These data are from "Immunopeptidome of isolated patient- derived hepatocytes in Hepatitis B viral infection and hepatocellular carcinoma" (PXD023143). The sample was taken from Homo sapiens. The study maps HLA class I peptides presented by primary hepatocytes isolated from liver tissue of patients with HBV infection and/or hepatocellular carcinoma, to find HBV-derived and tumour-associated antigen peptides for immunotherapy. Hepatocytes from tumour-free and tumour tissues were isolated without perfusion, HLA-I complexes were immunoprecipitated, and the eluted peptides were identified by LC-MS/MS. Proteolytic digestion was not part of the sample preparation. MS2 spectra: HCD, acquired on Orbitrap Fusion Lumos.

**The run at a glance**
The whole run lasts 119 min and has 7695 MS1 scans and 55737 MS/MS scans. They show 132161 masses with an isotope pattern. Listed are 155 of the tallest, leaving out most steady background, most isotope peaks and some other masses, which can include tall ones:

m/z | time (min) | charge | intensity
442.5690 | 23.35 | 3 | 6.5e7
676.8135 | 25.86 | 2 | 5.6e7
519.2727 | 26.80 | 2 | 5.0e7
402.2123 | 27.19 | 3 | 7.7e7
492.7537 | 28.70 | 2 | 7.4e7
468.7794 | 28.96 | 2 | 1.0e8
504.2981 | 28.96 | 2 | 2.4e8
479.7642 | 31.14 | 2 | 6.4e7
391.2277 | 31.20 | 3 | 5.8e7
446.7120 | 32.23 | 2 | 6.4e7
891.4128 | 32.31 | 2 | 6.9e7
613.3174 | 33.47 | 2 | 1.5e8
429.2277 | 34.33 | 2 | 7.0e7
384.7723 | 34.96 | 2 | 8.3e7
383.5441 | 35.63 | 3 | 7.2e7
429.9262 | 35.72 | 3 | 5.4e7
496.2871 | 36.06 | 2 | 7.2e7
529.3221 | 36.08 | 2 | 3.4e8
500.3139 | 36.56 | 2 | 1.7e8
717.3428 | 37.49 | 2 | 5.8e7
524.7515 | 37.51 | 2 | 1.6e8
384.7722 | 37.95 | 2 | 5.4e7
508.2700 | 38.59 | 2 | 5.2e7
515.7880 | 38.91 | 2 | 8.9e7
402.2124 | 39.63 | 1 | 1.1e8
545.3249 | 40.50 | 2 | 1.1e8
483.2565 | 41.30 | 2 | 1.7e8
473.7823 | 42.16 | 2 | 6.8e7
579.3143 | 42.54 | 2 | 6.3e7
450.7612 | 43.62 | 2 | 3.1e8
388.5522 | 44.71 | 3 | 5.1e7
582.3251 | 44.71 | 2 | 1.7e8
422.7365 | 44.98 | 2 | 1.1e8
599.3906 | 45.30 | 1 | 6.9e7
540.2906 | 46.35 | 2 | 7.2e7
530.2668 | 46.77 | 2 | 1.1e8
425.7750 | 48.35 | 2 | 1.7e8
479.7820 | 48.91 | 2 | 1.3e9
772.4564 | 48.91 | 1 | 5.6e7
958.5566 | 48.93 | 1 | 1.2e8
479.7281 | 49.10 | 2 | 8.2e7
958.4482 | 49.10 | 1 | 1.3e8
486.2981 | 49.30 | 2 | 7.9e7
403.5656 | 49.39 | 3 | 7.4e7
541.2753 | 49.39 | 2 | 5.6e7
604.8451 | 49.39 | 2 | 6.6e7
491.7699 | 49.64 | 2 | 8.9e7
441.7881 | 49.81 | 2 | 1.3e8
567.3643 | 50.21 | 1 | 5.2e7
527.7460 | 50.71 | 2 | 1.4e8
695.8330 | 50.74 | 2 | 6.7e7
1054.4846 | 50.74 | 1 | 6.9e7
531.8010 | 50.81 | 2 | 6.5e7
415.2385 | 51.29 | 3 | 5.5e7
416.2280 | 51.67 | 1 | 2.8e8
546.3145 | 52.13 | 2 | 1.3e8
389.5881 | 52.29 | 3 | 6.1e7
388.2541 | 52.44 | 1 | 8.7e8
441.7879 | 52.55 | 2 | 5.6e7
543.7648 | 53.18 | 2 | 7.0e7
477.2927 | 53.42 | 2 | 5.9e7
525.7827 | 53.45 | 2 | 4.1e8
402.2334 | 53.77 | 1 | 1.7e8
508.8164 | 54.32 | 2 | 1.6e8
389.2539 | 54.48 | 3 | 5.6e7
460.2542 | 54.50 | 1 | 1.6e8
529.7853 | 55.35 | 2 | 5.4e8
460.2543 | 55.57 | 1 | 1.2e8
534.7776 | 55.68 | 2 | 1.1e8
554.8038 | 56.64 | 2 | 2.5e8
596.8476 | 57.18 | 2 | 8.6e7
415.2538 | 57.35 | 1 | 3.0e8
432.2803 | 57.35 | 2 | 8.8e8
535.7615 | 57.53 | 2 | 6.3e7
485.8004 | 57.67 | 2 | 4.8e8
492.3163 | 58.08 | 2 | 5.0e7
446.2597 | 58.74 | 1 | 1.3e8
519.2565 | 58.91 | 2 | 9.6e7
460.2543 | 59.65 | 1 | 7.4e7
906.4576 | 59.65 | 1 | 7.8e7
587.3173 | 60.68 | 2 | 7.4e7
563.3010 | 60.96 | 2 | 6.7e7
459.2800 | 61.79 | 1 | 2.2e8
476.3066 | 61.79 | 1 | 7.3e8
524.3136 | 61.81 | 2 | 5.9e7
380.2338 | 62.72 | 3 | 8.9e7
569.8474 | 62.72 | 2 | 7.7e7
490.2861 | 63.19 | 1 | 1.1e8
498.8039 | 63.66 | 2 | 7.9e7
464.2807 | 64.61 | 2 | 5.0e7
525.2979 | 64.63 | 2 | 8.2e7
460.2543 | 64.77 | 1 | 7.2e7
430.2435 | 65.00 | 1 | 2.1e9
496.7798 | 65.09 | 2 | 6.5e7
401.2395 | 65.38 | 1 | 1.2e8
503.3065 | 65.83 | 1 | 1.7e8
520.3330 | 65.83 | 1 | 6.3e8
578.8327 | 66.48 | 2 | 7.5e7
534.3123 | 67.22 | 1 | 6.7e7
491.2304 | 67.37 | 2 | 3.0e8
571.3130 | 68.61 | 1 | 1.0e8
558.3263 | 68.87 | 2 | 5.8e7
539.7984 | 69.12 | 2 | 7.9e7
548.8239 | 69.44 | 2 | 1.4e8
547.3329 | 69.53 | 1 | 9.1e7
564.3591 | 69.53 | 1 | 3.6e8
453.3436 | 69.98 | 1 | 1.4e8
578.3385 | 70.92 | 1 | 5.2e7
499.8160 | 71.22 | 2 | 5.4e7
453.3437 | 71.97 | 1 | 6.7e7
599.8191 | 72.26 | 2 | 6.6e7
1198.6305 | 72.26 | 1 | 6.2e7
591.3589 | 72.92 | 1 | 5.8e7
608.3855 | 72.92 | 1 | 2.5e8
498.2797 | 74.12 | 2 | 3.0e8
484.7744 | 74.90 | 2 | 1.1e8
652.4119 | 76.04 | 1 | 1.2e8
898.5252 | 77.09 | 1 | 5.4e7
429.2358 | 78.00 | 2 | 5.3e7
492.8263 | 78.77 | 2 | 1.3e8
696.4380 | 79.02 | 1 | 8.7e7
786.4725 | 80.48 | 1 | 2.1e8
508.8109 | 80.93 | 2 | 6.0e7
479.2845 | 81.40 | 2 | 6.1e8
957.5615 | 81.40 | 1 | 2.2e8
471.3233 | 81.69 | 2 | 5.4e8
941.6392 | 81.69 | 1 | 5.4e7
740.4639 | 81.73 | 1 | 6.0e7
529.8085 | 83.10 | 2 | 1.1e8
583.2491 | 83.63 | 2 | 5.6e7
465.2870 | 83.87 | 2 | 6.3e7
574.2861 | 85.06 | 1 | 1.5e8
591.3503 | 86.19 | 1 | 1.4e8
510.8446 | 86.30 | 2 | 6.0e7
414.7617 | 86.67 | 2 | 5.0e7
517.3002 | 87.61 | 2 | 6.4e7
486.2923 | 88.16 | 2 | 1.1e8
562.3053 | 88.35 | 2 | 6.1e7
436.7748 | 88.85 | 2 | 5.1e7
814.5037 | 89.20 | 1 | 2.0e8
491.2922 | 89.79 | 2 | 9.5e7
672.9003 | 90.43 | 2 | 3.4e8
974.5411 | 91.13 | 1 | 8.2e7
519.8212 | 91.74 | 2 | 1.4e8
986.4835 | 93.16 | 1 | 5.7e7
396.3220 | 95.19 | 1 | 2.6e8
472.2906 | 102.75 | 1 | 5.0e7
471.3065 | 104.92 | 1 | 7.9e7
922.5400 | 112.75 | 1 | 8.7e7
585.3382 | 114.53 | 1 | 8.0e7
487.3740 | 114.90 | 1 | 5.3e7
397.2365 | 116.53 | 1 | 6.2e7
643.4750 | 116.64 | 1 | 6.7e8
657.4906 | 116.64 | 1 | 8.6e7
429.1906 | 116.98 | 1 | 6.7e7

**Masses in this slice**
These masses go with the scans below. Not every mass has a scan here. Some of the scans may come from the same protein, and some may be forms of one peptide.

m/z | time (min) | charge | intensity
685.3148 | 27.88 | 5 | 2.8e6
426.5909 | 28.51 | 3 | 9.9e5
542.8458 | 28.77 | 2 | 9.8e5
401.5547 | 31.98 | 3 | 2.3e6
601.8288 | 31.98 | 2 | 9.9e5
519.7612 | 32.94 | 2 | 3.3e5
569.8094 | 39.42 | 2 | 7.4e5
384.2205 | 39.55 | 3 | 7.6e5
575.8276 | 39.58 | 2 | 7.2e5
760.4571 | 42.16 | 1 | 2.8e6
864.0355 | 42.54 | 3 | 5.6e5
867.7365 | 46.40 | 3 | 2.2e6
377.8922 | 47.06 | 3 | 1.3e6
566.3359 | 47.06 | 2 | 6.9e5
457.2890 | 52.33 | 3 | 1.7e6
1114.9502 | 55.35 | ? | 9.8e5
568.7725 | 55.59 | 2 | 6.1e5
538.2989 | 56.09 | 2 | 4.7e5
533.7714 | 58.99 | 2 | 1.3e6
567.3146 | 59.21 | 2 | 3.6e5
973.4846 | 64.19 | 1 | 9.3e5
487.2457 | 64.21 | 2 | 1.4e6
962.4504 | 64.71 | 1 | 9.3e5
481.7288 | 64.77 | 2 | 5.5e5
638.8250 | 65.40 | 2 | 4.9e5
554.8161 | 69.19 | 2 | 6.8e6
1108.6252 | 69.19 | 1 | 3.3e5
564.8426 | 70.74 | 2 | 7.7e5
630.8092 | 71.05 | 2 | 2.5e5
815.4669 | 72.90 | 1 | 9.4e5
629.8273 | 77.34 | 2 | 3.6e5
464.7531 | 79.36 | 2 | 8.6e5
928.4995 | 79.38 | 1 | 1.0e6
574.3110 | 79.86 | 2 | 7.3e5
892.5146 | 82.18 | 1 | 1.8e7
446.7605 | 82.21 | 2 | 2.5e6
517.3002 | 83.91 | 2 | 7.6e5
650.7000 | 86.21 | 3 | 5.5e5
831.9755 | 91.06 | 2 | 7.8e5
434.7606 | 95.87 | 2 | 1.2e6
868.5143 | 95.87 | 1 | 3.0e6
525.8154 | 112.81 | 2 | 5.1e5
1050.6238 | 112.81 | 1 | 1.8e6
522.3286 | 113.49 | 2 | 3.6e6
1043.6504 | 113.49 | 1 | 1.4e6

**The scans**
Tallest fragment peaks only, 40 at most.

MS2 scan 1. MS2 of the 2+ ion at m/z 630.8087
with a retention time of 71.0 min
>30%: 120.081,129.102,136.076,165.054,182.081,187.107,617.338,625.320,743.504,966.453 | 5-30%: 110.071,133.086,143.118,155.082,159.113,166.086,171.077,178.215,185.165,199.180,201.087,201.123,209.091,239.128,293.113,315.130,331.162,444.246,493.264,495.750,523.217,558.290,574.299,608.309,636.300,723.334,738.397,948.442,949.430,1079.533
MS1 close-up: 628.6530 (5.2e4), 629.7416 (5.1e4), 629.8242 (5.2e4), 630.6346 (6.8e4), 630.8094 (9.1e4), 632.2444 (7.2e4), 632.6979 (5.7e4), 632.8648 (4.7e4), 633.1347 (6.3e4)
Annotation:
y1 +Y	182.081
y5	625.320
y6 +I	738.397
b2 +[Gln->pyro-Glu]-QP	209.091
b5 +AEN	523.217
b6 +I	636.300
b7 +S	723.334
b9 +KD	966.453
b10 +L	1079.533
b9-H2O	948.442
b9-NH3	949.430
int(AE)	201.087
int(IS)	201.123
int(AEN)	315.130
int(SKD)	331.162
int(ISKD)	444.246
imm. Y	136.076
Plausible peptides:
1. [Gln->pyro-Glu]-QPAENISKDLY (high)
Source protein: A-kinase-interacting protein 1 (AKIP1, Q9NQ31)

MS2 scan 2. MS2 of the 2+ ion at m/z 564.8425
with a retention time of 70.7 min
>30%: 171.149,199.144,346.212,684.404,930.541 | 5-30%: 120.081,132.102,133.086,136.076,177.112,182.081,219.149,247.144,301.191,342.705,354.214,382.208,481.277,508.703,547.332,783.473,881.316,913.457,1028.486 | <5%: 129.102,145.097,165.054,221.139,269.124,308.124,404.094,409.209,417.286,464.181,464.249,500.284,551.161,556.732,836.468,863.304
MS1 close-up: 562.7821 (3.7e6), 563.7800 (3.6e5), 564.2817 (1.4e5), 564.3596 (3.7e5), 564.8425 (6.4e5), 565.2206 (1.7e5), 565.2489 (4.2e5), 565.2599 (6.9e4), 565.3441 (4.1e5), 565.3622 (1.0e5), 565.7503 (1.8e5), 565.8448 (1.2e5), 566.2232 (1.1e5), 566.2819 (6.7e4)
Annotation:
y7	684.404
y7 2+	342.705
y8 +V	783.473
y9 +F	930.541
b2 +VV	199.144
b3 +F	346.212
y1-H2O	129.102
a2	171.149
int(VF-CO)	219.149
int(VF)	247.144
int(PGN)	269.124
int(PGNI)	382.208
int(PGNIV)	481.277
imm. F	120.081
Plausible peptides:
1. VVFVPGNIVGK (fairly high)
Source protein: Transmembrane 6 superfamily member 1 (TM6SF1, Q9BZW5)

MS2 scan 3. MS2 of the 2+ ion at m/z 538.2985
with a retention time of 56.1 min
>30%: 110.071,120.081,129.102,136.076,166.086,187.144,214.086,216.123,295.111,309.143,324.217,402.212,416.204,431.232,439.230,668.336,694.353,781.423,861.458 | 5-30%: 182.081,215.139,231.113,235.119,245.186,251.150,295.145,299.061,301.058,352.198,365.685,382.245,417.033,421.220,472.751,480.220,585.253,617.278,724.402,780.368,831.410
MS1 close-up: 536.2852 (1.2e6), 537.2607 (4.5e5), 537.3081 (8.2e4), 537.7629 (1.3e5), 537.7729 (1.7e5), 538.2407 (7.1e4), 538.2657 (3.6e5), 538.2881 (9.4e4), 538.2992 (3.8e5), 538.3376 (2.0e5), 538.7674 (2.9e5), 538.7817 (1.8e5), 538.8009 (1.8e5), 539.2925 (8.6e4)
Annotation:
y2 +LL	245.186
y3 +H	382.245
y6 +DQV	724.402
y7 +H	861.458
y7 2+	431.232
b2 +TL	215.139
b3 +H	352.198
b6 +DQV	694.353
b7 +H	831.410
b7 2+	416.204
b8 2+ +L	472.751
a2	187.144
int(HDQV)	480.220
imm. H	110.071
Plausible peptides:
1. TLHDQVHLL (high)
Source protein: Estrogen receptor (ESR1, P03372)

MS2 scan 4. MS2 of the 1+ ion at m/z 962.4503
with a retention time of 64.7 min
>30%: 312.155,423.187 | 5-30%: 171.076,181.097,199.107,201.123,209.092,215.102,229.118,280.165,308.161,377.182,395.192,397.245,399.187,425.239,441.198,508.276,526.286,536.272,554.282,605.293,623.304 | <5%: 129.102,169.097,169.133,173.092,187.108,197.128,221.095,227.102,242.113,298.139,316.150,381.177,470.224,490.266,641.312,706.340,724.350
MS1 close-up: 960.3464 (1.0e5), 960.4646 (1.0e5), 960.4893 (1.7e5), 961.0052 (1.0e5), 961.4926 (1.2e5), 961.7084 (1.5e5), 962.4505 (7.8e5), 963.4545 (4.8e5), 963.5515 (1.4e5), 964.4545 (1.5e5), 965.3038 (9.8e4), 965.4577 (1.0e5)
Annotation:
y2 +AM	221.095
b2 +EP	227.102
b4 +VD	441.198
b5 +I	554.282
b6 +S	641.312
b4-H2O	423.187
b5-H2O	536.272
b6-H2O	623.304
b7-H2O	724.350
a2	199.107
a5	526.286
int(PV-CO)	169.133
int(TA)	173.092
int(VD-CO)	187.108
int(PV)	197.128
int(IS)	201.123
int(VD)	215.102
int(DI)	229.118
int(DIS-H2O)	298.139
int(PVD)	312.155
int(DIS)	316.150
int(PVDI)	425.239
Plausible peptides:
1. EPVDISTAM (high)
Source protein: Protein SON (SON, P18583)

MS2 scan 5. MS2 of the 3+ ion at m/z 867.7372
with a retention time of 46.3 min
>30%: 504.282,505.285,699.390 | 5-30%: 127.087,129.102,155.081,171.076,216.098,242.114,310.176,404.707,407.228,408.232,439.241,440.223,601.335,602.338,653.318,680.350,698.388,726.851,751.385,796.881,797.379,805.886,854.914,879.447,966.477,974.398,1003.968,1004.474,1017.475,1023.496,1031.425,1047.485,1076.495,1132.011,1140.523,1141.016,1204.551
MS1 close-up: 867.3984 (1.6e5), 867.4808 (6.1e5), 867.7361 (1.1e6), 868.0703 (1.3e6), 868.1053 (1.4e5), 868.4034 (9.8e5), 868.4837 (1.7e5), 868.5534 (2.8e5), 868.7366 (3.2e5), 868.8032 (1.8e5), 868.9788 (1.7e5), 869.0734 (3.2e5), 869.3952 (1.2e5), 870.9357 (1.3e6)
Annotation: nothing assigned
Plausible peptides: no reliable match

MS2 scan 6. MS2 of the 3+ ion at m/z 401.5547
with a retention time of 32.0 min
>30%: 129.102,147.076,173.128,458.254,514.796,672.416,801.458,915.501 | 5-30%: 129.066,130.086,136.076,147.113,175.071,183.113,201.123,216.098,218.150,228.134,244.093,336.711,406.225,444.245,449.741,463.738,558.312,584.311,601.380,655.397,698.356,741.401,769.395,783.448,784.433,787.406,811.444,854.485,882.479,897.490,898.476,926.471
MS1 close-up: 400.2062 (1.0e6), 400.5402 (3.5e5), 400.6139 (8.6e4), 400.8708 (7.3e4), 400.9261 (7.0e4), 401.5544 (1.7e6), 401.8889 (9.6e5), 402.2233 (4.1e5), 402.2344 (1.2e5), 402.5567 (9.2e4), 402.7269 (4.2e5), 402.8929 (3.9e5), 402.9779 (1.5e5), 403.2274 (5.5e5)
Annotation:
y1 +K	147.113
y2 +A	218.150
y5 +RIN	601.380
y6 +A	672.416
y6 2+	336.711
y7 +E	801.458
y8 +N	915.501
y8 2+	458.254
y9 2+ +I	514.796
y10 2+ +S	558.312
b2 +SS	175.071
y1-H2O	129.102
y1-NH3	130.086
y2-NH3	201.123
y7-H2O	783.448
y7-NH3	784.433
y8-H2O	897.490
y8-NH3	898.476
y8-NH3 2+	449.741
a2	147.076
int(NE-CO)	216.098
int(IN)	228.134
int(NE)	244.093
Plausible peptides:
1. SSINEARINAK (high)
Source protein: Programmed cell death protein 4 (PDCD4, Q53EL6)

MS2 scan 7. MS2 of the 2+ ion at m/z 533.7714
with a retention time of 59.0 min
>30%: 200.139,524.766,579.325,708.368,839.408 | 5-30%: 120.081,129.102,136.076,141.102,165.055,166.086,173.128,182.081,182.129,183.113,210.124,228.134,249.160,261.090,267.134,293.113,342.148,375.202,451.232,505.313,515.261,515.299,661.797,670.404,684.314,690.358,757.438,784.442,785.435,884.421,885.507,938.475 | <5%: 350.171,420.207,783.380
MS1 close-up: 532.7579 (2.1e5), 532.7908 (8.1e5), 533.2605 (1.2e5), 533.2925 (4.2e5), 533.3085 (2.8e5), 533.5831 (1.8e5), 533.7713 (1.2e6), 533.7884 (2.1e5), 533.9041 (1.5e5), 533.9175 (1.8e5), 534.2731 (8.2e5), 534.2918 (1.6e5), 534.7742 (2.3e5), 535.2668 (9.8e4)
Annotation:
y1 +F	166.086
y2 +T	267.134
y5 +GRV	579.325
y6 +E	708.368
y7 +M	839.408
y7 2+	420.207
y8 +V	938.475
b2 +QV	228.134
b8 2+	451.232
y6-H2O	690.358
b2-H2O	210.124
b3-NH3	342.148
b6-NH3	684.314
b7-NH3	783.380
b8-NH3	884.421
a2	200.139
precursor-H2O 2+	524.766
int(ME)	261.090
imm. F	120.081
Plausible peptides:
1. QVMEGRVTF (high)
Source protein: ADP-ribosylation factor-binding protein GGA2 (GGA2, Q9UJY4)

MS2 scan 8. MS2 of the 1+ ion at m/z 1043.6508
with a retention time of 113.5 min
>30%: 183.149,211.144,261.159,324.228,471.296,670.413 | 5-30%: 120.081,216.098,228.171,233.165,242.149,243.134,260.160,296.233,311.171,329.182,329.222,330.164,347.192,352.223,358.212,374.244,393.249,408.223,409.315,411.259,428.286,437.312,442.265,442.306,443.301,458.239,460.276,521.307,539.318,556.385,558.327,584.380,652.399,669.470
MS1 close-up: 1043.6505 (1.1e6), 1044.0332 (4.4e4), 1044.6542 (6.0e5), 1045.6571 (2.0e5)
Annotation:
y2 +QI	260.160
y3 +S	347.192
y4 +L	460.276
y6 +PI	670.413
b2 +FL	261.159
b3 +L	374.244
b4 +P	471.296
b5 +I	584.380
y2-H2O	242.149
y3-H2O	329.182
y4-H2O	442.265
y6-H2O	652.399
a2	233.165
a4	443.301
a5	556.385
int(LLP)	324.228
int(PILS)	411.259
int(LLPI)	437.312
int(PILSQ)	539.318
imm. F	120.081
Plausible peptides:
1. FLLPILSQI (high)
Source protein: ATP-dependent RNA helicase DDX3X (DDX3X, O00571) (or a close relative)

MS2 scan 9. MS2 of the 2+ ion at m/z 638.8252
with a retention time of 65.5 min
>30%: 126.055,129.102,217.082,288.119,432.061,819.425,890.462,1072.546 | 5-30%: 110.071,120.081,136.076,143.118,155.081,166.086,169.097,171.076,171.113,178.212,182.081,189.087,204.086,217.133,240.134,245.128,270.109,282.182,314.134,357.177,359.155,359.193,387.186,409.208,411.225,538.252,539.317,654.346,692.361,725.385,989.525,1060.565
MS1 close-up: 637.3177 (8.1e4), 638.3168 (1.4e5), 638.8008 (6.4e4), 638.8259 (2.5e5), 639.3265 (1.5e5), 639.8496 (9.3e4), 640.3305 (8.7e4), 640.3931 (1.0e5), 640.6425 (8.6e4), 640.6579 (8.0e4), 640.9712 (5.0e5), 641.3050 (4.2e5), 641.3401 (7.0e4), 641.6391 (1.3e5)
Annotation:
y1 +F	166.086
y3 +KD	409.208
y4 +E	538.252
y7 +PAI	819.425
y8 +A	890.462
y9 +V	989.525
y10 +A	1060.565
b2 +SE	217.082
b3 +A	288.119
b4 +V	387.186
b3-H2O	270.109
a2	189.087
a4	359.193
int(AV-CO)	143.118
int(AP)	169.097
int(AV)	171.113
int(APA)	240.134
int(PAI)	282.182
int(PAIE)	411.225
int(PAIEK)	539.317
int(PAIEKD)	654.346
imm. F	120.081
Plausible peptides:
1. SEAVAPAIEKDF (high)
Source protein: Large ribosomal subunit protein mL41 (MRPL41, Q8IXM3)

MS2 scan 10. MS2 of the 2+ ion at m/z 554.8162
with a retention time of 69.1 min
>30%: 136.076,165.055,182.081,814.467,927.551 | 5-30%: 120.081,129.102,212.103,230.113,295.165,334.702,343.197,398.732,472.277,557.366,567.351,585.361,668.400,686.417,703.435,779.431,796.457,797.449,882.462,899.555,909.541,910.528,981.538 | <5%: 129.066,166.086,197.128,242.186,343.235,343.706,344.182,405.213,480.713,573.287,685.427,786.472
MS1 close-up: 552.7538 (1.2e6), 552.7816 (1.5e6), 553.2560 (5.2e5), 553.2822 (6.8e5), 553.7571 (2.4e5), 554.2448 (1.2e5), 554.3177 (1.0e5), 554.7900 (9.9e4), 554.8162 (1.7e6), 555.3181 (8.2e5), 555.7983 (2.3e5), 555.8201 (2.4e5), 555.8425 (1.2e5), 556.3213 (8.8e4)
Annotation:
y1 +Y	182.081
y2 +L	295.165
b2 +KL	242.186
b3 +T	343.235
b4 +E	472.277
b5 +L	585.361
b6 2+ +T	343.706
b7 +Q	814.467
b8 +L	927.551
y3-H2O	405.213
b5-H2O	567.351
b6-H2O	668.400
b6-H2O 2+	334.702
b7-H2O	796.457
b7-H2O 2+	398.732
b8-H2O	909.541
b8-NH3	910.528
a5	557.366
a7	786.472
a8	899.555
int(TQ-H2O)	212.103
int(TQ)	230.113
int(LTQ)	343.197
int(LTE)	344.182
imm. Y	136.076
Plausible peptides:
1. KLTELTQLY (high)
Source protein: Apolipoprotein L6 (APOL6, Q9BWW8)

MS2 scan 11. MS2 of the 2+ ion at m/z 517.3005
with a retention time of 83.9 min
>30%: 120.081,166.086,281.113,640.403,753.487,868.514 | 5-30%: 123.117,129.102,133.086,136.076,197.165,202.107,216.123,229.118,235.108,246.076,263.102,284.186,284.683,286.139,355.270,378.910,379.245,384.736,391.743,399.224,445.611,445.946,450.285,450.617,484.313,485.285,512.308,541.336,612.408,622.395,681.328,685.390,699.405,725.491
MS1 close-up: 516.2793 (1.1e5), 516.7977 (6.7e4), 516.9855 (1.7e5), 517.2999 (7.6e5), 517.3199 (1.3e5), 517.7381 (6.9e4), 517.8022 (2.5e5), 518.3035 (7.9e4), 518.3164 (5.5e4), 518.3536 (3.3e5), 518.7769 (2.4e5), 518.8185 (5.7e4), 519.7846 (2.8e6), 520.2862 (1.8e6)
Annotation:
y1 +F	166.086
y2 +D	281.113
b3 +KLI	355.270
b4 +E	484.313
b5 +G	541.336
b6 +V	640.403
b7 +L	753.487
b8 +D	868.514
y2-H2O	263.102
b6-H2O	622.395
a6	612.408
a7	725.491
int(LD)	229.118
int(EGV)	286.139
int(IEGV)	399.224
imm. F	120.081
Plausible peptides:
1. KLIEGVLDF (high)
Source protein: Carnitine O-acetyltransferase (CRAT, P43155)

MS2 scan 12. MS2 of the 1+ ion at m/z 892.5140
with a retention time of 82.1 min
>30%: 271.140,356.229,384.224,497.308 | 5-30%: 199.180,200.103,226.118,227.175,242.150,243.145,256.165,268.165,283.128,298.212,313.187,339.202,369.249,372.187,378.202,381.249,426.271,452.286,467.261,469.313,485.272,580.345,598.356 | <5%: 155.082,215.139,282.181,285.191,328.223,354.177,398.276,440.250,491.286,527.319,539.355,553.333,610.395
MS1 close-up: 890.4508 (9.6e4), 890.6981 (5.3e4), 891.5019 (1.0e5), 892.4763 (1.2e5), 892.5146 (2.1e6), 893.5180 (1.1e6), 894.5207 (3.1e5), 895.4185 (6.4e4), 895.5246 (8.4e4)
Annotation:
y2 +TY	283.128
b3 +GAA	200.103
b4 +A	271.140
b5 +I	384.224
b6 +I	497.308
b7 +L	610.395
y3-H2O	378.202
y4-H2O	491.286
a4	243.145
a5	356.229
a6	469.313
int(II-CO)	199.180
int(LT)	215.139
int(II)	227.175
int(AAI)	256.165
int(AII)	298.212
int(ILT)	328.223
int(AAII)	369.249
Plausible peptides:
1. GAAAIILTY (high)
Source protein: Ras-related protein Rab-20 (RAB20, Q9NX57)

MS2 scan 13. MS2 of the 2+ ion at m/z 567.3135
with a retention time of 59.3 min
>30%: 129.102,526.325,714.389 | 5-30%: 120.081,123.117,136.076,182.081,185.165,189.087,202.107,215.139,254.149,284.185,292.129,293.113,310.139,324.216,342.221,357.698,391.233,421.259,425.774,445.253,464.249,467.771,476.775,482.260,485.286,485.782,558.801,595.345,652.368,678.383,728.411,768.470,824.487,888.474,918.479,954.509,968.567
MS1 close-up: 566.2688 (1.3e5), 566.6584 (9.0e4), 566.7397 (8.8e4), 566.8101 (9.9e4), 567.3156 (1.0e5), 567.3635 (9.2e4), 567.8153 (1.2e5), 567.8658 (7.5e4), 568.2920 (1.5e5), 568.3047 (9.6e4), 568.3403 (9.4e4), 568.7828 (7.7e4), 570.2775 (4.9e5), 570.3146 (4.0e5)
Annotation:
y1 +Y	182.081
y2 +Q	310.139
y5 +LTK	652.368
b4	482.260
b5 +L	595.345
b7 +TK	824.487
b8 2+ +Q	476.775
y2-H2O	292.129
y2-NH3	293.113
b4-H2O	464.249
b6-H2O	678.383
b8-H2O 2+	467.771
precursor-NH3 2+	558.801
imm. Y	136.076
Plausible peptides:
1. [Gln->pyro-Glu]-QLKELTKQY (high)
Source protein: 26S proteasome regulatory subunit 10B (PSMC6, P62333)

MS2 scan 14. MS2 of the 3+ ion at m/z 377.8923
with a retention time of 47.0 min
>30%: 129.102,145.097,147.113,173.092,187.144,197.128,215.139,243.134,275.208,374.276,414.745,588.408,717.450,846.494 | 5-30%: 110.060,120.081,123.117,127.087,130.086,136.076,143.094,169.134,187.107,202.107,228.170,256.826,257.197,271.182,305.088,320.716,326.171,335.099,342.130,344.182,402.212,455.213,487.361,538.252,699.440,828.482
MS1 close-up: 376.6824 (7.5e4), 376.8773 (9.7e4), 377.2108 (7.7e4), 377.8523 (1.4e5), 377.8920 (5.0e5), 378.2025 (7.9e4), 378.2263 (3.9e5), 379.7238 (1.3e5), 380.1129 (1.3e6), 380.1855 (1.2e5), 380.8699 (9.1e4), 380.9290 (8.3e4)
Annotation:
y1 +K	147.113
y2 +K	275.208
y3 +V	374.276
y4 +L	487.361
y5 +T	588.408
y6 +E	717.450
y7 +E	846.494
b2 +AT	173.092
y1-H2O	129.102
y1-NH3	130.086
y2-H2O	257.197
y6-H2O	699.440
y7-H2O	828.482
y7-H2O 2+	414.745
a2	145.097
int(TL-CO)	187.144
int(TL-H2O)	197.128
int(TL)	215.139
int(VK)	228.170
int(LE)	243.134
int(TLE-H2O)	326.171
int(TLE)	344.182
Plausible peptides:
1. ATLEETLVKK (high)
Source protein: PIN2/TERF1-interacting telomerase inhibitor 1 (PINX1, Q96BK5)

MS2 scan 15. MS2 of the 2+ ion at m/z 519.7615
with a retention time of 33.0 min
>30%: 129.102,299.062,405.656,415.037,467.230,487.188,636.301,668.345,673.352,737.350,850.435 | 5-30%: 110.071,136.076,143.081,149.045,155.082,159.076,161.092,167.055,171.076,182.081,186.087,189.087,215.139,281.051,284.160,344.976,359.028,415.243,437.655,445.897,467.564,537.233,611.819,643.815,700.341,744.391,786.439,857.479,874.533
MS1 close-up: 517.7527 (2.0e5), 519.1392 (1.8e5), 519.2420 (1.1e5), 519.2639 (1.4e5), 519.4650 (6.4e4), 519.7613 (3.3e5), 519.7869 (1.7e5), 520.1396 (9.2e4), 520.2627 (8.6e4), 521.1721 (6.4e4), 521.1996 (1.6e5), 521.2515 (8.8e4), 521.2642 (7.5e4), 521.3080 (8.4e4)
Annotation:
y4	537.233
y5 +V	636.301
y6 +T	737.350
y7 +I	850.435
b2 +ST	189.087
y1-H2O	129.102
y6-CH4SO	673.352
y7-CH4SO	786.439
b2-H2O	171.076
b3-H2O	284.160
a2	161.092
Plausible peptides:
1. STITVDQM[Oxidation]K (high)
Source protein: Programmed cell death protein 4 (PDCD4, Q53EL6)

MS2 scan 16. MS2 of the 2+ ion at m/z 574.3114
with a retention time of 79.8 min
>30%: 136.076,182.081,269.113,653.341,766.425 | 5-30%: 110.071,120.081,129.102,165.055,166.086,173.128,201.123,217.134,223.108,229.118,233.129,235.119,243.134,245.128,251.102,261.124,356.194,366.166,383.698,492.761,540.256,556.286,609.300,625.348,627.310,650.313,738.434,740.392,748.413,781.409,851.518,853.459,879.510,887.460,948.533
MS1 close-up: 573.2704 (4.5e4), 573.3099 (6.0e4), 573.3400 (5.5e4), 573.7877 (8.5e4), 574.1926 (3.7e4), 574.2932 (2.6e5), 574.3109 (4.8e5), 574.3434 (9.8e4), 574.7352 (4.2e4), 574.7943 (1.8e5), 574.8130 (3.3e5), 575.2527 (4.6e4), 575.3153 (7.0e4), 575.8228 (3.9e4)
Annotation:
y1 +Y	182.081
y2 +S	269.113
b6	653.341
b7 +L	766.425
b8 +I	879.510
y2-H2O	251.102
b7-H2O	748.413
b9-H2O	948.533
a6	625.348
a7	738.434
a8	851.518
int(IS-CO)	173.128
int(IS)	201.123
int(PH)	235.119
int(PHSFA)	540.256
imm. H	110.071
imm. F	120.081
imm. Y	136.076
Plausible peptides:
1. IPHSFALISY (fairly high)
Source protein: DnaJ homolog subfamily C member 11 (DNAJC11, Q9NVH1)
Probable second peptide in the scan: YPFIGDVHSL, 2+, precursor 574.29. Ions: b2 261.124, y3 356.194, y6 627.310, y7 740.392, y8 887.460

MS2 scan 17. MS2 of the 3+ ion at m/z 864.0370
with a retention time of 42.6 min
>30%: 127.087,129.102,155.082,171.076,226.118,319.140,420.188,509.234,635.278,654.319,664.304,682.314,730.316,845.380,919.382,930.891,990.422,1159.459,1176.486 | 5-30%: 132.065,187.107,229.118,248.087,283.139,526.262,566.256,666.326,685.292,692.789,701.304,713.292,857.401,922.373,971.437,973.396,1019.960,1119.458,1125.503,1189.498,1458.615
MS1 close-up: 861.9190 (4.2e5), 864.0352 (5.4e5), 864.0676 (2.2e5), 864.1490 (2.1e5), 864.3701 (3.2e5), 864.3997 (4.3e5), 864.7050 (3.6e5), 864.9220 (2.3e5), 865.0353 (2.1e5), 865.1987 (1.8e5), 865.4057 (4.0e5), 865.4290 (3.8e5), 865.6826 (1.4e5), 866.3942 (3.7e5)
Annotation: nothing assigned
Plausible peptides: no reliable match

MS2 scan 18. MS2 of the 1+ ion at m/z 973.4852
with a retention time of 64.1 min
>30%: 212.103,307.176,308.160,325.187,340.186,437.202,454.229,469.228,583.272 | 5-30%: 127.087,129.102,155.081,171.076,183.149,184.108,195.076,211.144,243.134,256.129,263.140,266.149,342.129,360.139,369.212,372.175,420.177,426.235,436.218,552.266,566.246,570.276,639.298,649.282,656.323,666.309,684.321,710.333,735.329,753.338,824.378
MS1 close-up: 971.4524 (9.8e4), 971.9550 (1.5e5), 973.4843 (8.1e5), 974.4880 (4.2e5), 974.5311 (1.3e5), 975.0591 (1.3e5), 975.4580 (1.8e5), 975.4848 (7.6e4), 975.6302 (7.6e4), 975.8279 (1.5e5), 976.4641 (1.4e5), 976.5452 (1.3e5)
Annotation:
b2 +NP	212.103
b3 +L	325.187
b4 +E	454.229
b5 +E	583.272
b6 +T	684.321
b4-H2O	436.218
b4-NH3	437.202
b5-NH3	566.246
b6-H2O	666.309
b7-H2O	753.338
b8-H2O	824.378
a2	184.108
a4	426.235
a6	656.323
int(PL-CO)	183.149
int(PL)	211.144
int(LE)	243.134
int(PLE)	340.186
int(EET-H2O)	342.129
int(EET)	360.139
int(LEE)	372.175
int(PLEE)	469.228
int(PLEET)	570.276
Plausible peptides:
1. NPLEETSAL (high)
Source protein: Mucin-20 (MUC20, Q8N307)

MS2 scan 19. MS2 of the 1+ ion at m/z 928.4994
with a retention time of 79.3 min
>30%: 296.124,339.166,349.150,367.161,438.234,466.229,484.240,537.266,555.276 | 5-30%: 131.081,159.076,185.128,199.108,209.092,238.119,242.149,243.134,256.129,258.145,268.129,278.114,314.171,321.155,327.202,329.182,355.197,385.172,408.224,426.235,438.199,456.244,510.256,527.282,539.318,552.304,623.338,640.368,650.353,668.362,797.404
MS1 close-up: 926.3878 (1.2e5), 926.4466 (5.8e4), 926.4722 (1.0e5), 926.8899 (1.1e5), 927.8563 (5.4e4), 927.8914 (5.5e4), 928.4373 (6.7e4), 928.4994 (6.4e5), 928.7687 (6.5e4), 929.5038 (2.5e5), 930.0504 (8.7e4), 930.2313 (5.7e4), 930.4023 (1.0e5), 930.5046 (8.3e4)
Annotation:
b4	385.172
b5 +V	484.240
b6 +A	555.276
b7 +L	668.362
b8 +E	797.404
y2-H2O	243.134
b4-H2O	367.161
b5-H2O	466.229
b6-H2O	537.266
b7-H2O	650.353
a2	199.108
a5	456.244
a6	527.282
a7	640.368
int(SA-CO)	131.081
int(SA)	159.076
int(AL)	185.128
int(PSA-H2O)	238.119
int(AVA)	242.149
int(PSA)	256.129
int(SAV)	258.145
int(ALE)	314.171
int(SAVA)	329.182
int(PSAV)	355.197
int(PSAVA)	426.235
int(PSAVAL)	539.318
Plausible peptides:
1. EPSAVALEL (high)
Source protein: Protein SON (SON, P18583)

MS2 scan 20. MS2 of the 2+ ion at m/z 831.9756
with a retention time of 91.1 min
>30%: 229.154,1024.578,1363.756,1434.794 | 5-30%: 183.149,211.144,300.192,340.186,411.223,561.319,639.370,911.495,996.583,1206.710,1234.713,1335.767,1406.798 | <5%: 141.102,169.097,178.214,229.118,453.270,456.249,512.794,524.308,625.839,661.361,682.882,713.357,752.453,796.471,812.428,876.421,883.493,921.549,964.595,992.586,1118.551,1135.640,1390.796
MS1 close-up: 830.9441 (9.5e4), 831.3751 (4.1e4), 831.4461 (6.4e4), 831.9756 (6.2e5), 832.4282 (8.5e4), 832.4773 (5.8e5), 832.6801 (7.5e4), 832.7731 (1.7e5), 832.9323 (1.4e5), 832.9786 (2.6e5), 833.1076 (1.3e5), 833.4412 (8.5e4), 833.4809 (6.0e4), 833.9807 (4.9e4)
Annotation:
y2 +PI	229.154
y3 +A	300.192
y6 +PIE	639.370
y7 +L	752.453
y12	1335.767
b2 +LD	229.118
b6	713.357
b7 +V	812.428
b8 +V	911.495
b8 2+	456.249
b9 +L	1024.578
b9 2+	512.794
b10 2+ +P	561.319
b11 +I	1234.713
b12 +E	1363.756
b13 +A	1434.794
y2-H2O	211.144
y4-H2O	411.223
y5-H2O	524.308
a8	883.493
a9	996.583
a13	1406.798
int(AP-CO)	141.102
int(AP)	169.097
int(PIE)	340.186
int(LPIE)	453.270
Plausible peptides:
1. LDVDNRVVLPIEAPI (high)
Source protein: Cytochrome c oxidase subunit 2 (MT-CO2, P00403)

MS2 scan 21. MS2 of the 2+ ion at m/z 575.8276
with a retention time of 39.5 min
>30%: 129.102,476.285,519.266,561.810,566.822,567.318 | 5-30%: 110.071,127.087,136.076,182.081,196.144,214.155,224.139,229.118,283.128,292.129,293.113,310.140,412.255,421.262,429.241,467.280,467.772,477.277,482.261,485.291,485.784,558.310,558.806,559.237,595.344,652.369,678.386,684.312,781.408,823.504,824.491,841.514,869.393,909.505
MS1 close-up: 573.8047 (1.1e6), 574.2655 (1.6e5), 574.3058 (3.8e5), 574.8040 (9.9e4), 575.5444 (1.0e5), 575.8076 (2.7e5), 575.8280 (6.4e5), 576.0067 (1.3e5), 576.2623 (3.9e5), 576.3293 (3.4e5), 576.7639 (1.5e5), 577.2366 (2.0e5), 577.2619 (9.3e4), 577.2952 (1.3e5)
Compared with scan 13, this peptide measures about 17.03 Da heavier. The peaks in common include scan 13's y1, y2 and y5. Shifted by that mass, divided by the ion's charge: that scan's b7 to 841.514, b8 2+ to 485.291.
Annotation:
y1 +Y	182.081
y2 +Q	310.140
y5 +LTK	652.369
y6 +E	781.408
y7 +K	909.505
b7	841.514
b7 2+	421.262
b8 2+ +Q	485.291
y2-H2O	292.129
y2-NH3	293.113
b2-H2O	224.139
b4-NH3	482.261
b5-NH3	595.344
b7-H2O	823.504
b7-NH3	824.491
b7-H2O 2+	412.255
b8-H2O 2+	476.285
a2	214.155
precursor-H2O 2+	566.822
precursor-NH3 2+	567.318
imm. Y	136.076
Plausible peptides:
1. QLKELTKQY (high)
Source protein: 26S proteasome regulatory subunit 10B (PSMC6, P62333)

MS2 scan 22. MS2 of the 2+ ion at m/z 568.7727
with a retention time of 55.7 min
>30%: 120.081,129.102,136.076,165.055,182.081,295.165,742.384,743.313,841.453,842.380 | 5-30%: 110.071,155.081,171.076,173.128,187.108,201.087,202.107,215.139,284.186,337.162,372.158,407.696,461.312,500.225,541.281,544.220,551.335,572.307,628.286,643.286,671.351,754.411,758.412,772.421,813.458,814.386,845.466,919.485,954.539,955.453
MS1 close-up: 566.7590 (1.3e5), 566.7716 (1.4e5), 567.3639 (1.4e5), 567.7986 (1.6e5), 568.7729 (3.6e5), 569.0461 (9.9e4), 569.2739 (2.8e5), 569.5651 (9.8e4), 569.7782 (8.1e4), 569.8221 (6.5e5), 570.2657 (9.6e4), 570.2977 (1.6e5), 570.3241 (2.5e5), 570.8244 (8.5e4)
Annotation:
y1 +Y	182.081
y2 +L	295.165
b3 +AQH	337.162
b4 +Y	500.225
b5 +Q	628.286
b6 +D	743.313
b6 2+	372.158
b7 +V	842.380
a7	814.386
imm. H	110.071
imm. Y	136.076
Plausible peptides:
1. AQHYQDVLY (high)
Source protein: Ras GTPase-activating-like protein IQGAP2 (IQGAP2, Q13576)

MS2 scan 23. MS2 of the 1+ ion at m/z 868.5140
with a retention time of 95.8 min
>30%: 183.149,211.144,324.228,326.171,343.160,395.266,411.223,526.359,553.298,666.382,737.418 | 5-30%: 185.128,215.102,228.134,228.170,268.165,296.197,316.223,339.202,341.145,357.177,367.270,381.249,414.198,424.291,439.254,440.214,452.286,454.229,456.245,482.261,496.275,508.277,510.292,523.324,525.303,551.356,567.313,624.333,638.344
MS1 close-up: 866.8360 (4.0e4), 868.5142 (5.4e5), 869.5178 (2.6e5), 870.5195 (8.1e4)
Annotation:
y3 +LAL	316.223
y5 +PL	526.359
b3 +GAV	228.134
b4 +D	343.160
b5 +P	440.214
b6 +L	553.298
b7 +L	666.382
b8 +A	737.418
y2-H2O	185.128
a6	525.303
int(PLL)	324.228
int(DPL)	326.171
int(PLLA)	395.266
int(DPLL)	439.254
Plausible peptides:
1. GAVDPLLAL (fairly high)
Source protein: Importin subunit alpha-1 (KPNA2, P52292)

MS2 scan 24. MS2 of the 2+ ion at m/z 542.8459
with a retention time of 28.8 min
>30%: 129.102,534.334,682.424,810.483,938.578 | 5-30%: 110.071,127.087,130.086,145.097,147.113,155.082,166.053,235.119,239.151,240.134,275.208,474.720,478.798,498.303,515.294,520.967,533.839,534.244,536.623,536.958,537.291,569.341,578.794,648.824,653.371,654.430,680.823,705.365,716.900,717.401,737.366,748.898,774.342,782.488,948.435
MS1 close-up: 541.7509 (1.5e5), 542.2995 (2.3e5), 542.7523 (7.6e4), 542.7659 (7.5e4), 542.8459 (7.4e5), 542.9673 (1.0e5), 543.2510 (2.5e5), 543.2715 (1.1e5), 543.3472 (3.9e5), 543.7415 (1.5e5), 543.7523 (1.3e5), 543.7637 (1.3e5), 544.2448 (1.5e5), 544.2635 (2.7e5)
Annotation:
y1 +K	147.113
y2 +K	275.208
b4	498.303
b5 +A	569.341
b6 +I	682.424
b7 +Q	810.483
b8 +K	938.578
y1-H2O	129.102
y1-NH3	130.086
b2-NH3	239.151
a6	654.430
a7	782.488
precursor-H2O 2+	533.839
precursor-NH3 2+	534.334
Plausible peptides:
1. RVLEAIQKK (high)
Source protein: Paired amphipathic helix protein Sin3a (SIN3A, Q96ST3)

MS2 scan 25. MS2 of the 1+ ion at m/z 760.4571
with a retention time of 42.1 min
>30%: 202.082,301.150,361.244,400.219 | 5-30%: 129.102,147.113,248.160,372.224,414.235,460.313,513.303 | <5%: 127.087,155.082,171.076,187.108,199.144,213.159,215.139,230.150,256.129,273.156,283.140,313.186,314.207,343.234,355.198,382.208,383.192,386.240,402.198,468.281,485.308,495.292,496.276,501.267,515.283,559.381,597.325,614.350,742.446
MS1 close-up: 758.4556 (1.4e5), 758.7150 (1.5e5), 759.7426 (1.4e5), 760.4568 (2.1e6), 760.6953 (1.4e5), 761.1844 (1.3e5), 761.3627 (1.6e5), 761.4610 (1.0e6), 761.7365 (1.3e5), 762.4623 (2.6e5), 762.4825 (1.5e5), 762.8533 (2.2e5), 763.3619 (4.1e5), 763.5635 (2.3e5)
Annotation:
y1 +K	147.113
y2 +T	248.160
y3 +I	361.244
y4 +V	460.313
y5 +V	559.381
b2 +SN	202.082
b3 +V	301.150
b4 +V	400.219
b5 +I	513.303
b6 +T	614.350
y1-H2O	129.102
y2-H2O	230.150
y3-H2O	343.234
b4-H2O	382.208
b4-NH3	383.192
b5-H2O	495.292
b5-NH3	496.276
b6-NH3	597.325
a3	273.156
a4	372.224
a5	485.308
precursor-H2O	742.446
int(VV)	199.144
int(VI)	213.159
int(IT)	215.139
int(NVV)	313.186
int(VIT)	314.207
Plausible peptides:
1. SNVVITK (fairly high)

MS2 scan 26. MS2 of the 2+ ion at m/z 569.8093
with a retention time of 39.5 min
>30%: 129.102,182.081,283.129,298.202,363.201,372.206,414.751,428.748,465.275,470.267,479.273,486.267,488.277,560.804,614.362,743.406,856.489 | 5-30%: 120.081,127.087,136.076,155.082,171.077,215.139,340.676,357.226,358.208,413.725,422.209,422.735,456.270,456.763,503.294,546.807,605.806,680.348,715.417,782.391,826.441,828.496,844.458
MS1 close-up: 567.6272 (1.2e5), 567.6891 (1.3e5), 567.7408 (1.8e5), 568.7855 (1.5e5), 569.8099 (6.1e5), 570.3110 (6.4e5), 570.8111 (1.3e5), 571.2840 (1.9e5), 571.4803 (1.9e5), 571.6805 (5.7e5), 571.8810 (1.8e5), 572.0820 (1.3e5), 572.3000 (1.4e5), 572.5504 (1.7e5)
Annotation:
y1 +Y	182.081
y2 +T	283.129
y6	782.391
b3 +RTV	357.226
b4 +E	486.267
b5 +K	614.362
b6 +E	743.406
b6 2+	372.206
b7 +L	856.489
b7 2+	428.748
b8 2+ +T	479.273
b6-H2O 2+	363.201
b8-H2O 2+	470.267
a7	828.496
precursor-H2O 2+	560.804
int(LT)	215.139
imm. Y	136.076
Plausible peptides:
1. RTVEKELTY (high)
Source protein: Serpin B6 (SERPINB6, P35237)

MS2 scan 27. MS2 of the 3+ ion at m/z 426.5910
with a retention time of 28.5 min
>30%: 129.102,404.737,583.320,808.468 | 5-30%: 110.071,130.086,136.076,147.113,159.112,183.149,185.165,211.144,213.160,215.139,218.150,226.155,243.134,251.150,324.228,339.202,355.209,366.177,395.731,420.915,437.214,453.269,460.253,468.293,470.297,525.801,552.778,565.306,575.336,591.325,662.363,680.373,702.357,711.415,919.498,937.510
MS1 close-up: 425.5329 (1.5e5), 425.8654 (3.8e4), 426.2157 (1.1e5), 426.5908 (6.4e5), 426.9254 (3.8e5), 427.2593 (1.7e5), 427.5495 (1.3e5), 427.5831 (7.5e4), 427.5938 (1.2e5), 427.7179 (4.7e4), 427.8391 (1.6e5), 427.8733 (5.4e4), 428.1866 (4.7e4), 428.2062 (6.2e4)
Annotation:
y1 +K	147.113
y2 +A	218.150
y3 +H	355.209
y4 +I	468.293
y5 +D	583.320
y6 +K	711.415
y7 +P	808.468
y7 2+	404.737
y8 +E	937.510
y9 2+ +I	525.801
y10 2+ +V	575.336
b4	470.297
y1-H2O	129.102
y1-NH3	130.086
y5-H2O	565.306
y7-H2O 2+	395.731
y8-H2O	919.498
y8-H2O 2+	460.253
b2-NH3	211.144
b3-NH3	324.228
b4-NH3	453.269
precursor-NH3 3+	420.915
int(VI-CO)	185.165
int(VI)	213.160
int(IE-CO)	215.139
int(PK)	226.155
int(IE)	243.134
int(IH)	251.150
int(DIH)	366.177
int(DIHA)	437.214
int(PKDIH)	591.325
int(PKDIHA)	662.363
imm. H	110.071
Plausible peptides:
1. KVIEPKDIHAK (high)
Source protein: Methanethiol oxidase (SELENBP1, Q13228)

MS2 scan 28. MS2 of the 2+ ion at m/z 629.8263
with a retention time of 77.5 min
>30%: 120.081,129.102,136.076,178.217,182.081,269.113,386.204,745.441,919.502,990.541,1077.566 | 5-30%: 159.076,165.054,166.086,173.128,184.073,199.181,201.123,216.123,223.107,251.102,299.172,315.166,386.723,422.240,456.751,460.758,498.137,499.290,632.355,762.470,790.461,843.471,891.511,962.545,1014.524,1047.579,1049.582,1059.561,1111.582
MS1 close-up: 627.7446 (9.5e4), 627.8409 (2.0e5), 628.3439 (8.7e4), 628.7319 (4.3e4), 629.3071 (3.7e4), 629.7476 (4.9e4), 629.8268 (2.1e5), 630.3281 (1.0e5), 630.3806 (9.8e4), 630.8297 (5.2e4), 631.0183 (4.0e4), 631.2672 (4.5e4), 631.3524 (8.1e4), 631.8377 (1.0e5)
Annotation:
y1 +Y	182.081
y2 +S	269.113
y8	1014.524
y9 +P	1111.582
b6	790.461
b7 +E	919.502
b8 +A	990.541
b9 +S	1077.566
y2-H2O	251.102
b9-H2O	1059.561
a6	762.470
a7	891.511
a8	962.545
a9	1049.582
int(AS)	159.076
imm. F	120.081
imm. Y	136.076
Plausible peptides:
1. FPLRYLEASY (high)
Source protein: SH2 domain-containing protein 3C (SH2D3C, Q8N5H7)

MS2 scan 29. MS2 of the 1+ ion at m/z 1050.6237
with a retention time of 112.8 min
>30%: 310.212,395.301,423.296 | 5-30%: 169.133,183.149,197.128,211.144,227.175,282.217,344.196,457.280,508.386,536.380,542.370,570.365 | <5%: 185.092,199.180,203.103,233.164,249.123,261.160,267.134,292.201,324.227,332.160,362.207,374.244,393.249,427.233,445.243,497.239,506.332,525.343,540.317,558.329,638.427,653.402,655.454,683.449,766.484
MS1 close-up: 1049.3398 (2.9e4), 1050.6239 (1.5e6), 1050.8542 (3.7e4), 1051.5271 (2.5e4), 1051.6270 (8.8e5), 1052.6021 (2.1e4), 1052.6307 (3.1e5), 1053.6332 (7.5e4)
Annotation:
y2 +TF	267.134
b2 +LP	211.144
b3 +V	310.212
b4 +I	423.296
b5 +I	536.380
b6 +F	683.449
y2-H2O	249.123
y4-H2O	497.239
b7-H2O	766.484
a2	183.149
a3	282.217
a4	395.301
a5	508.386
a6	655.454
int(PV-CO)	169.133
int(TT-H2O)	185.092
int(PV)	197.128
int(II-CO)	199.180
int(TT)	203.103
int(II)	227.175
int(IF-CO)	233.164
int(IF)	261.160
int(IFT-H2O)	344.196
int(IFT)	362.207
int(IIF)	374.244
int(PVIIF)	570.365
Plausible peptides:
1. LPVIIFTTF (high)
Source protein: V-type proton ATPase subunit e 2 (ATP6V0E2, Q8NHE4)

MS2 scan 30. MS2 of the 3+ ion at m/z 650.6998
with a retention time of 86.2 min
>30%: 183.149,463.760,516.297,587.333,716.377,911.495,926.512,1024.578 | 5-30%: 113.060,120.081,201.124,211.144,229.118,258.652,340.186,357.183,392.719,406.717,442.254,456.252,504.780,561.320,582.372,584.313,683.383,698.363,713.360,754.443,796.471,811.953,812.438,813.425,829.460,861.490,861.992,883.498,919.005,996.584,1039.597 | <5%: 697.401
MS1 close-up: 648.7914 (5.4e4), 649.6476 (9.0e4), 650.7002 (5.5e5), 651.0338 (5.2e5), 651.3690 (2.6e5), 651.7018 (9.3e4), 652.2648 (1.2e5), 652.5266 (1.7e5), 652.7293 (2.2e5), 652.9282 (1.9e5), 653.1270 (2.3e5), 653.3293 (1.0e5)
Relative to scan 20, this peptide measures about 287.14 Da heavier. Recurring here: that scan's b2, b6, b8, b8 2+, b9 and b10 2+. Moved by the same mass: that scan's y2 to 516.297 (y4 here), y3 to 587.333 (y5 here), y6 to 926.512 (y8 here), y7 to 1039.597 (y9 here).
Annotation:
y4	516.297
y4 2+	258.652
y5 +A	587.333
y6 +E	716.377
y7 +I	829.460
y8 +P	926.512
y8 2+	463.760
y9 +L	1039.597
y13 2+	754.443
y14 2+ +D	811.953
y15 2+ +V	861.490
y16 2+ +D	919.005
b2 +LD	229.118
b6	713.360
b6 2+	357.183
b7 2+ +V	406.717
b8 +V	911.495
b8 2+	456.252
b9 +L	1024.578
b10 2+ +P	561.320
y6-H2O	698.363
a2	201.124
a8	883.498
a9	996.584
int(LP-CO)	183.149
int(LP)	211.144
int(PIE)	340.186
y15 2+ 13C	861.992
Plausible peptides:
1. LDVDNRVVLPIEAPIRM (high)
Source protein: Cytochrome c oxidase subunit 2 (MT-CO2, P00403)

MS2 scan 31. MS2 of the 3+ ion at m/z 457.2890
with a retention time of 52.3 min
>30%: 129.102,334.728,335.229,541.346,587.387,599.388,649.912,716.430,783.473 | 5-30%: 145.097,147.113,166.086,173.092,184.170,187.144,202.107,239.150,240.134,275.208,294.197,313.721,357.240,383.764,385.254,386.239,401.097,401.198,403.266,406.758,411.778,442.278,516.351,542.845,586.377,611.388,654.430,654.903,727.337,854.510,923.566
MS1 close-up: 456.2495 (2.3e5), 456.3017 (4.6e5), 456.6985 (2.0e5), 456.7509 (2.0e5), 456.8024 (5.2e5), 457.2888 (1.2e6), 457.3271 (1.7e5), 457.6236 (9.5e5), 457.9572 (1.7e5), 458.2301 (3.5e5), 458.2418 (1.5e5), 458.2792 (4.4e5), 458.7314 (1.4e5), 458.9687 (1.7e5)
Against scan 24, this peptide measures about 285.17 Da heavier. Recurring here: scan 24's y1 and y2. Moved by the same mass: scan 24's b4 to 783.473 (b7 here), b5 to 854.510 (b8 here).
Annotation:
y1 +K	147.113
y2 +K	275.208
y3 +Q	403.266
y4 +I	516.351
y5 +A	587.387
y5 2+	294.197
y6 +E	716.430
y9 2+ +RVL	542.845
y10 2+ +I	599.388
y11 2+ +T	649.912
b2 +AT	173.092
b4 +IR	442.278
b5 +V	541.346
b6 +L	654.430
b7 +E	783.473
b8 +A	854.510
y1-H2O	129.102
y3-H2O	385.254
y3-NH3	386.239
a2	145.097
Plausible peptides:
1. ATIRVLEAIQKK (high)
Source protein: Paired amphipathic helix protein Sin3a (SIN3A, Q96ST3)

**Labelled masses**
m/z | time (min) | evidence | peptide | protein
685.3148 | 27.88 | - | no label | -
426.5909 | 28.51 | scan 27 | KVIEPKDIHAK | SELENBP1
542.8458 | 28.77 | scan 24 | RVLEAIQKK | SIN3A
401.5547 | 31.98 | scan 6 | SSINEARINAK | PDCD4
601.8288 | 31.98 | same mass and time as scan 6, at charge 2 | SSINEARINAK | PDCD4
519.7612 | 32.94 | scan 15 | STITVDQM[Oxidation]K | PDCD4
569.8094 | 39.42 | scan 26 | RTVEKELTY | SERPINB6
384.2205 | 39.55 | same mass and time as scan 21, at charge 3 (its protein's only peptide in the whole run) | QLKELTKQY | PSMC6 (rests on one peptide)
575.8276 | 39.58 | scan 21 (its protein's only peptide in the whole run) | QLKELTKQY | PSMC6 (rests on one peptide)
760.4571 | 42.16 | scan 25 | SNVVITK | -
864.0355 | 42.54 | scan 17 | no label | -
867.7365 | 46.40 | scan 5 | no label | -
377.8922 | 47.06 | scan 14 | ATLEETLVKK | PINX1
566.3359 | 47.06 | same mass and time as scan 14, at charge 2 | ATLEETLVKK | PINX1
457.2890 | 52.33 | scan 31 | ATIRVLEAIQKK | SIN3A
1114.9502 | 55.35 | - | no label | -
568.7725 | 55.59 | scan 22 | AQHYQDVLY | IQGAP2
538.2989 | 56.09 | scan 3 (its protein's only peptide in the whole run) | TLHDQVHLL | ESR1 (rests on one peptide)
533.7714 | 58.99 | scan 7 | QVMEGRVTF | GGA2
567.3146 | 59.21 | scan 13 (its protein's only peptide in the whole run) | [Gln->pyro-Glu]-QLKELTKQY | PSMC6 (rests on one peptide)
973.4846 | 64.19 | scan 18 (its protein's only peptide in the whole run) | NPLEETSAL | MUC20 (rests on one peptide)
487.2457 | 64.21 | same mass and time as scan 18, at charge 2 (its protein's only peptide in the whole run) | NPLEETSAL | MUC20 (rests on one peptide)
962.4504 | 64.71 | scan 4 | EPVDISTAM | SON
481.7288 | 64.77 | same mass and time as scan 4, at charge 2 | EPVDISTAM | SON
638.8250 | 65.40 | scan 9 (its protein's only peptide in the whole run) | SEAVAPAIEKDF | MRPL41 (rests on one peptide)
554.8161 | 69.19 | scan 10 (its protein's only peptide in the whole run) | KLTELTQLY | APOL6 (rests on one peptide)
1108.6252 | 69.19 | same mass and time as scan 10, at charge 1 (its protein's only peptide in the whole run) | KLTELTQLY | APOL6 (rests on one peptide)
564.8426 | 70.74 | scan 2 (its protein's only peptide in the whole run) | VVFVPGNIVGK | TM6SF1 (rests on one peptide)
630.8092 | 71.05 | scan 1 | [Gln->pyro-Glu]-QPAENISKDLY | AKIP1
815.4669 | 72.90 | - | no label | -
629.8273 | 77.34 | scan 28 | FPLRYLEASY | SH2D3C
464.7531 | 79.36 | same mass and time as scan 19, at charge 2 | EPSAVALEL | SON
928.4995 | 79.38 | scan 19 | EPSAVALEL | SON
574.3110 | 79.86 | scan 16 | IPHSFALISY | DNAJC11
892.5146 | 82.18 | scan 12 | GAAAIILTY | RAB20
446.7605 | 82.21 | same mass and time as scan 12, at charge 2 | GAAAIILTY | RAB20
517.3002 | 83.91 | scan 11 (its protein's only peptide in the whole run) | KLIEGVLDF | CRAT (rests on one peptide)
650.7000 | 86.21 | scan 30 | LDVDNRVVLPIEAPIRM | MT-CO2
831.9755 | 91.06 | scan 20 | LDVDNRVVLPIEAPI | MT-CO2
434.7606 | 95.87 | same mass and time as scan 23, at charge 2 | GAVDPLLAL | KPNA2
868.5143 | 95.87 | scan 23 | GAVDPLLAL | KPNA2
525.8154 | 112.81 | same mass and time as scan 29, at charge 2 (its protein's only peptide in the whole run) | LPVIIFTTF | ATP6V0E2 (rests on one peptide)
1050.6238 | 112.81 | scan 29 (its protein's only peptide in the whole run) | LPVIIFTTF | ATP6V0E2 (rests on one peptide)
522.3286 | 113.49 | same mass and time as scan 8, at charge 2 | FLLPILSQI | DDX3X (or a close relative)
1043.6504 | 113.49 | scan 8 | FLLPILSQI | DDX3X (or a close relative)

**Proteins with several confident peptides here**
- Scans 4 and 19: 2 peptides of Protein SON (SON, P18583). These scans cover residues 161-169 and 2219-2227 of its 2426 residues.
- Scans 6 and 15: 2 peptides of Programmed cell death protein 4 (PDCD4, Q53EL6). These scans cover residues 48-58 and 394-402 of its 469 residues.
- Scans 20 and 30: 2 peptides of Cytochrome c oxidase subunit 2 (MT-CO2, P00403). These scans cover residues 136-152 of its 227 residues.
- Scans 24 and 31: 2 peptides of Paired amphipathic helix protein Sin3a (SIN3A, Q96ST3). These scans cover residues 628-639 of its 1273 residues.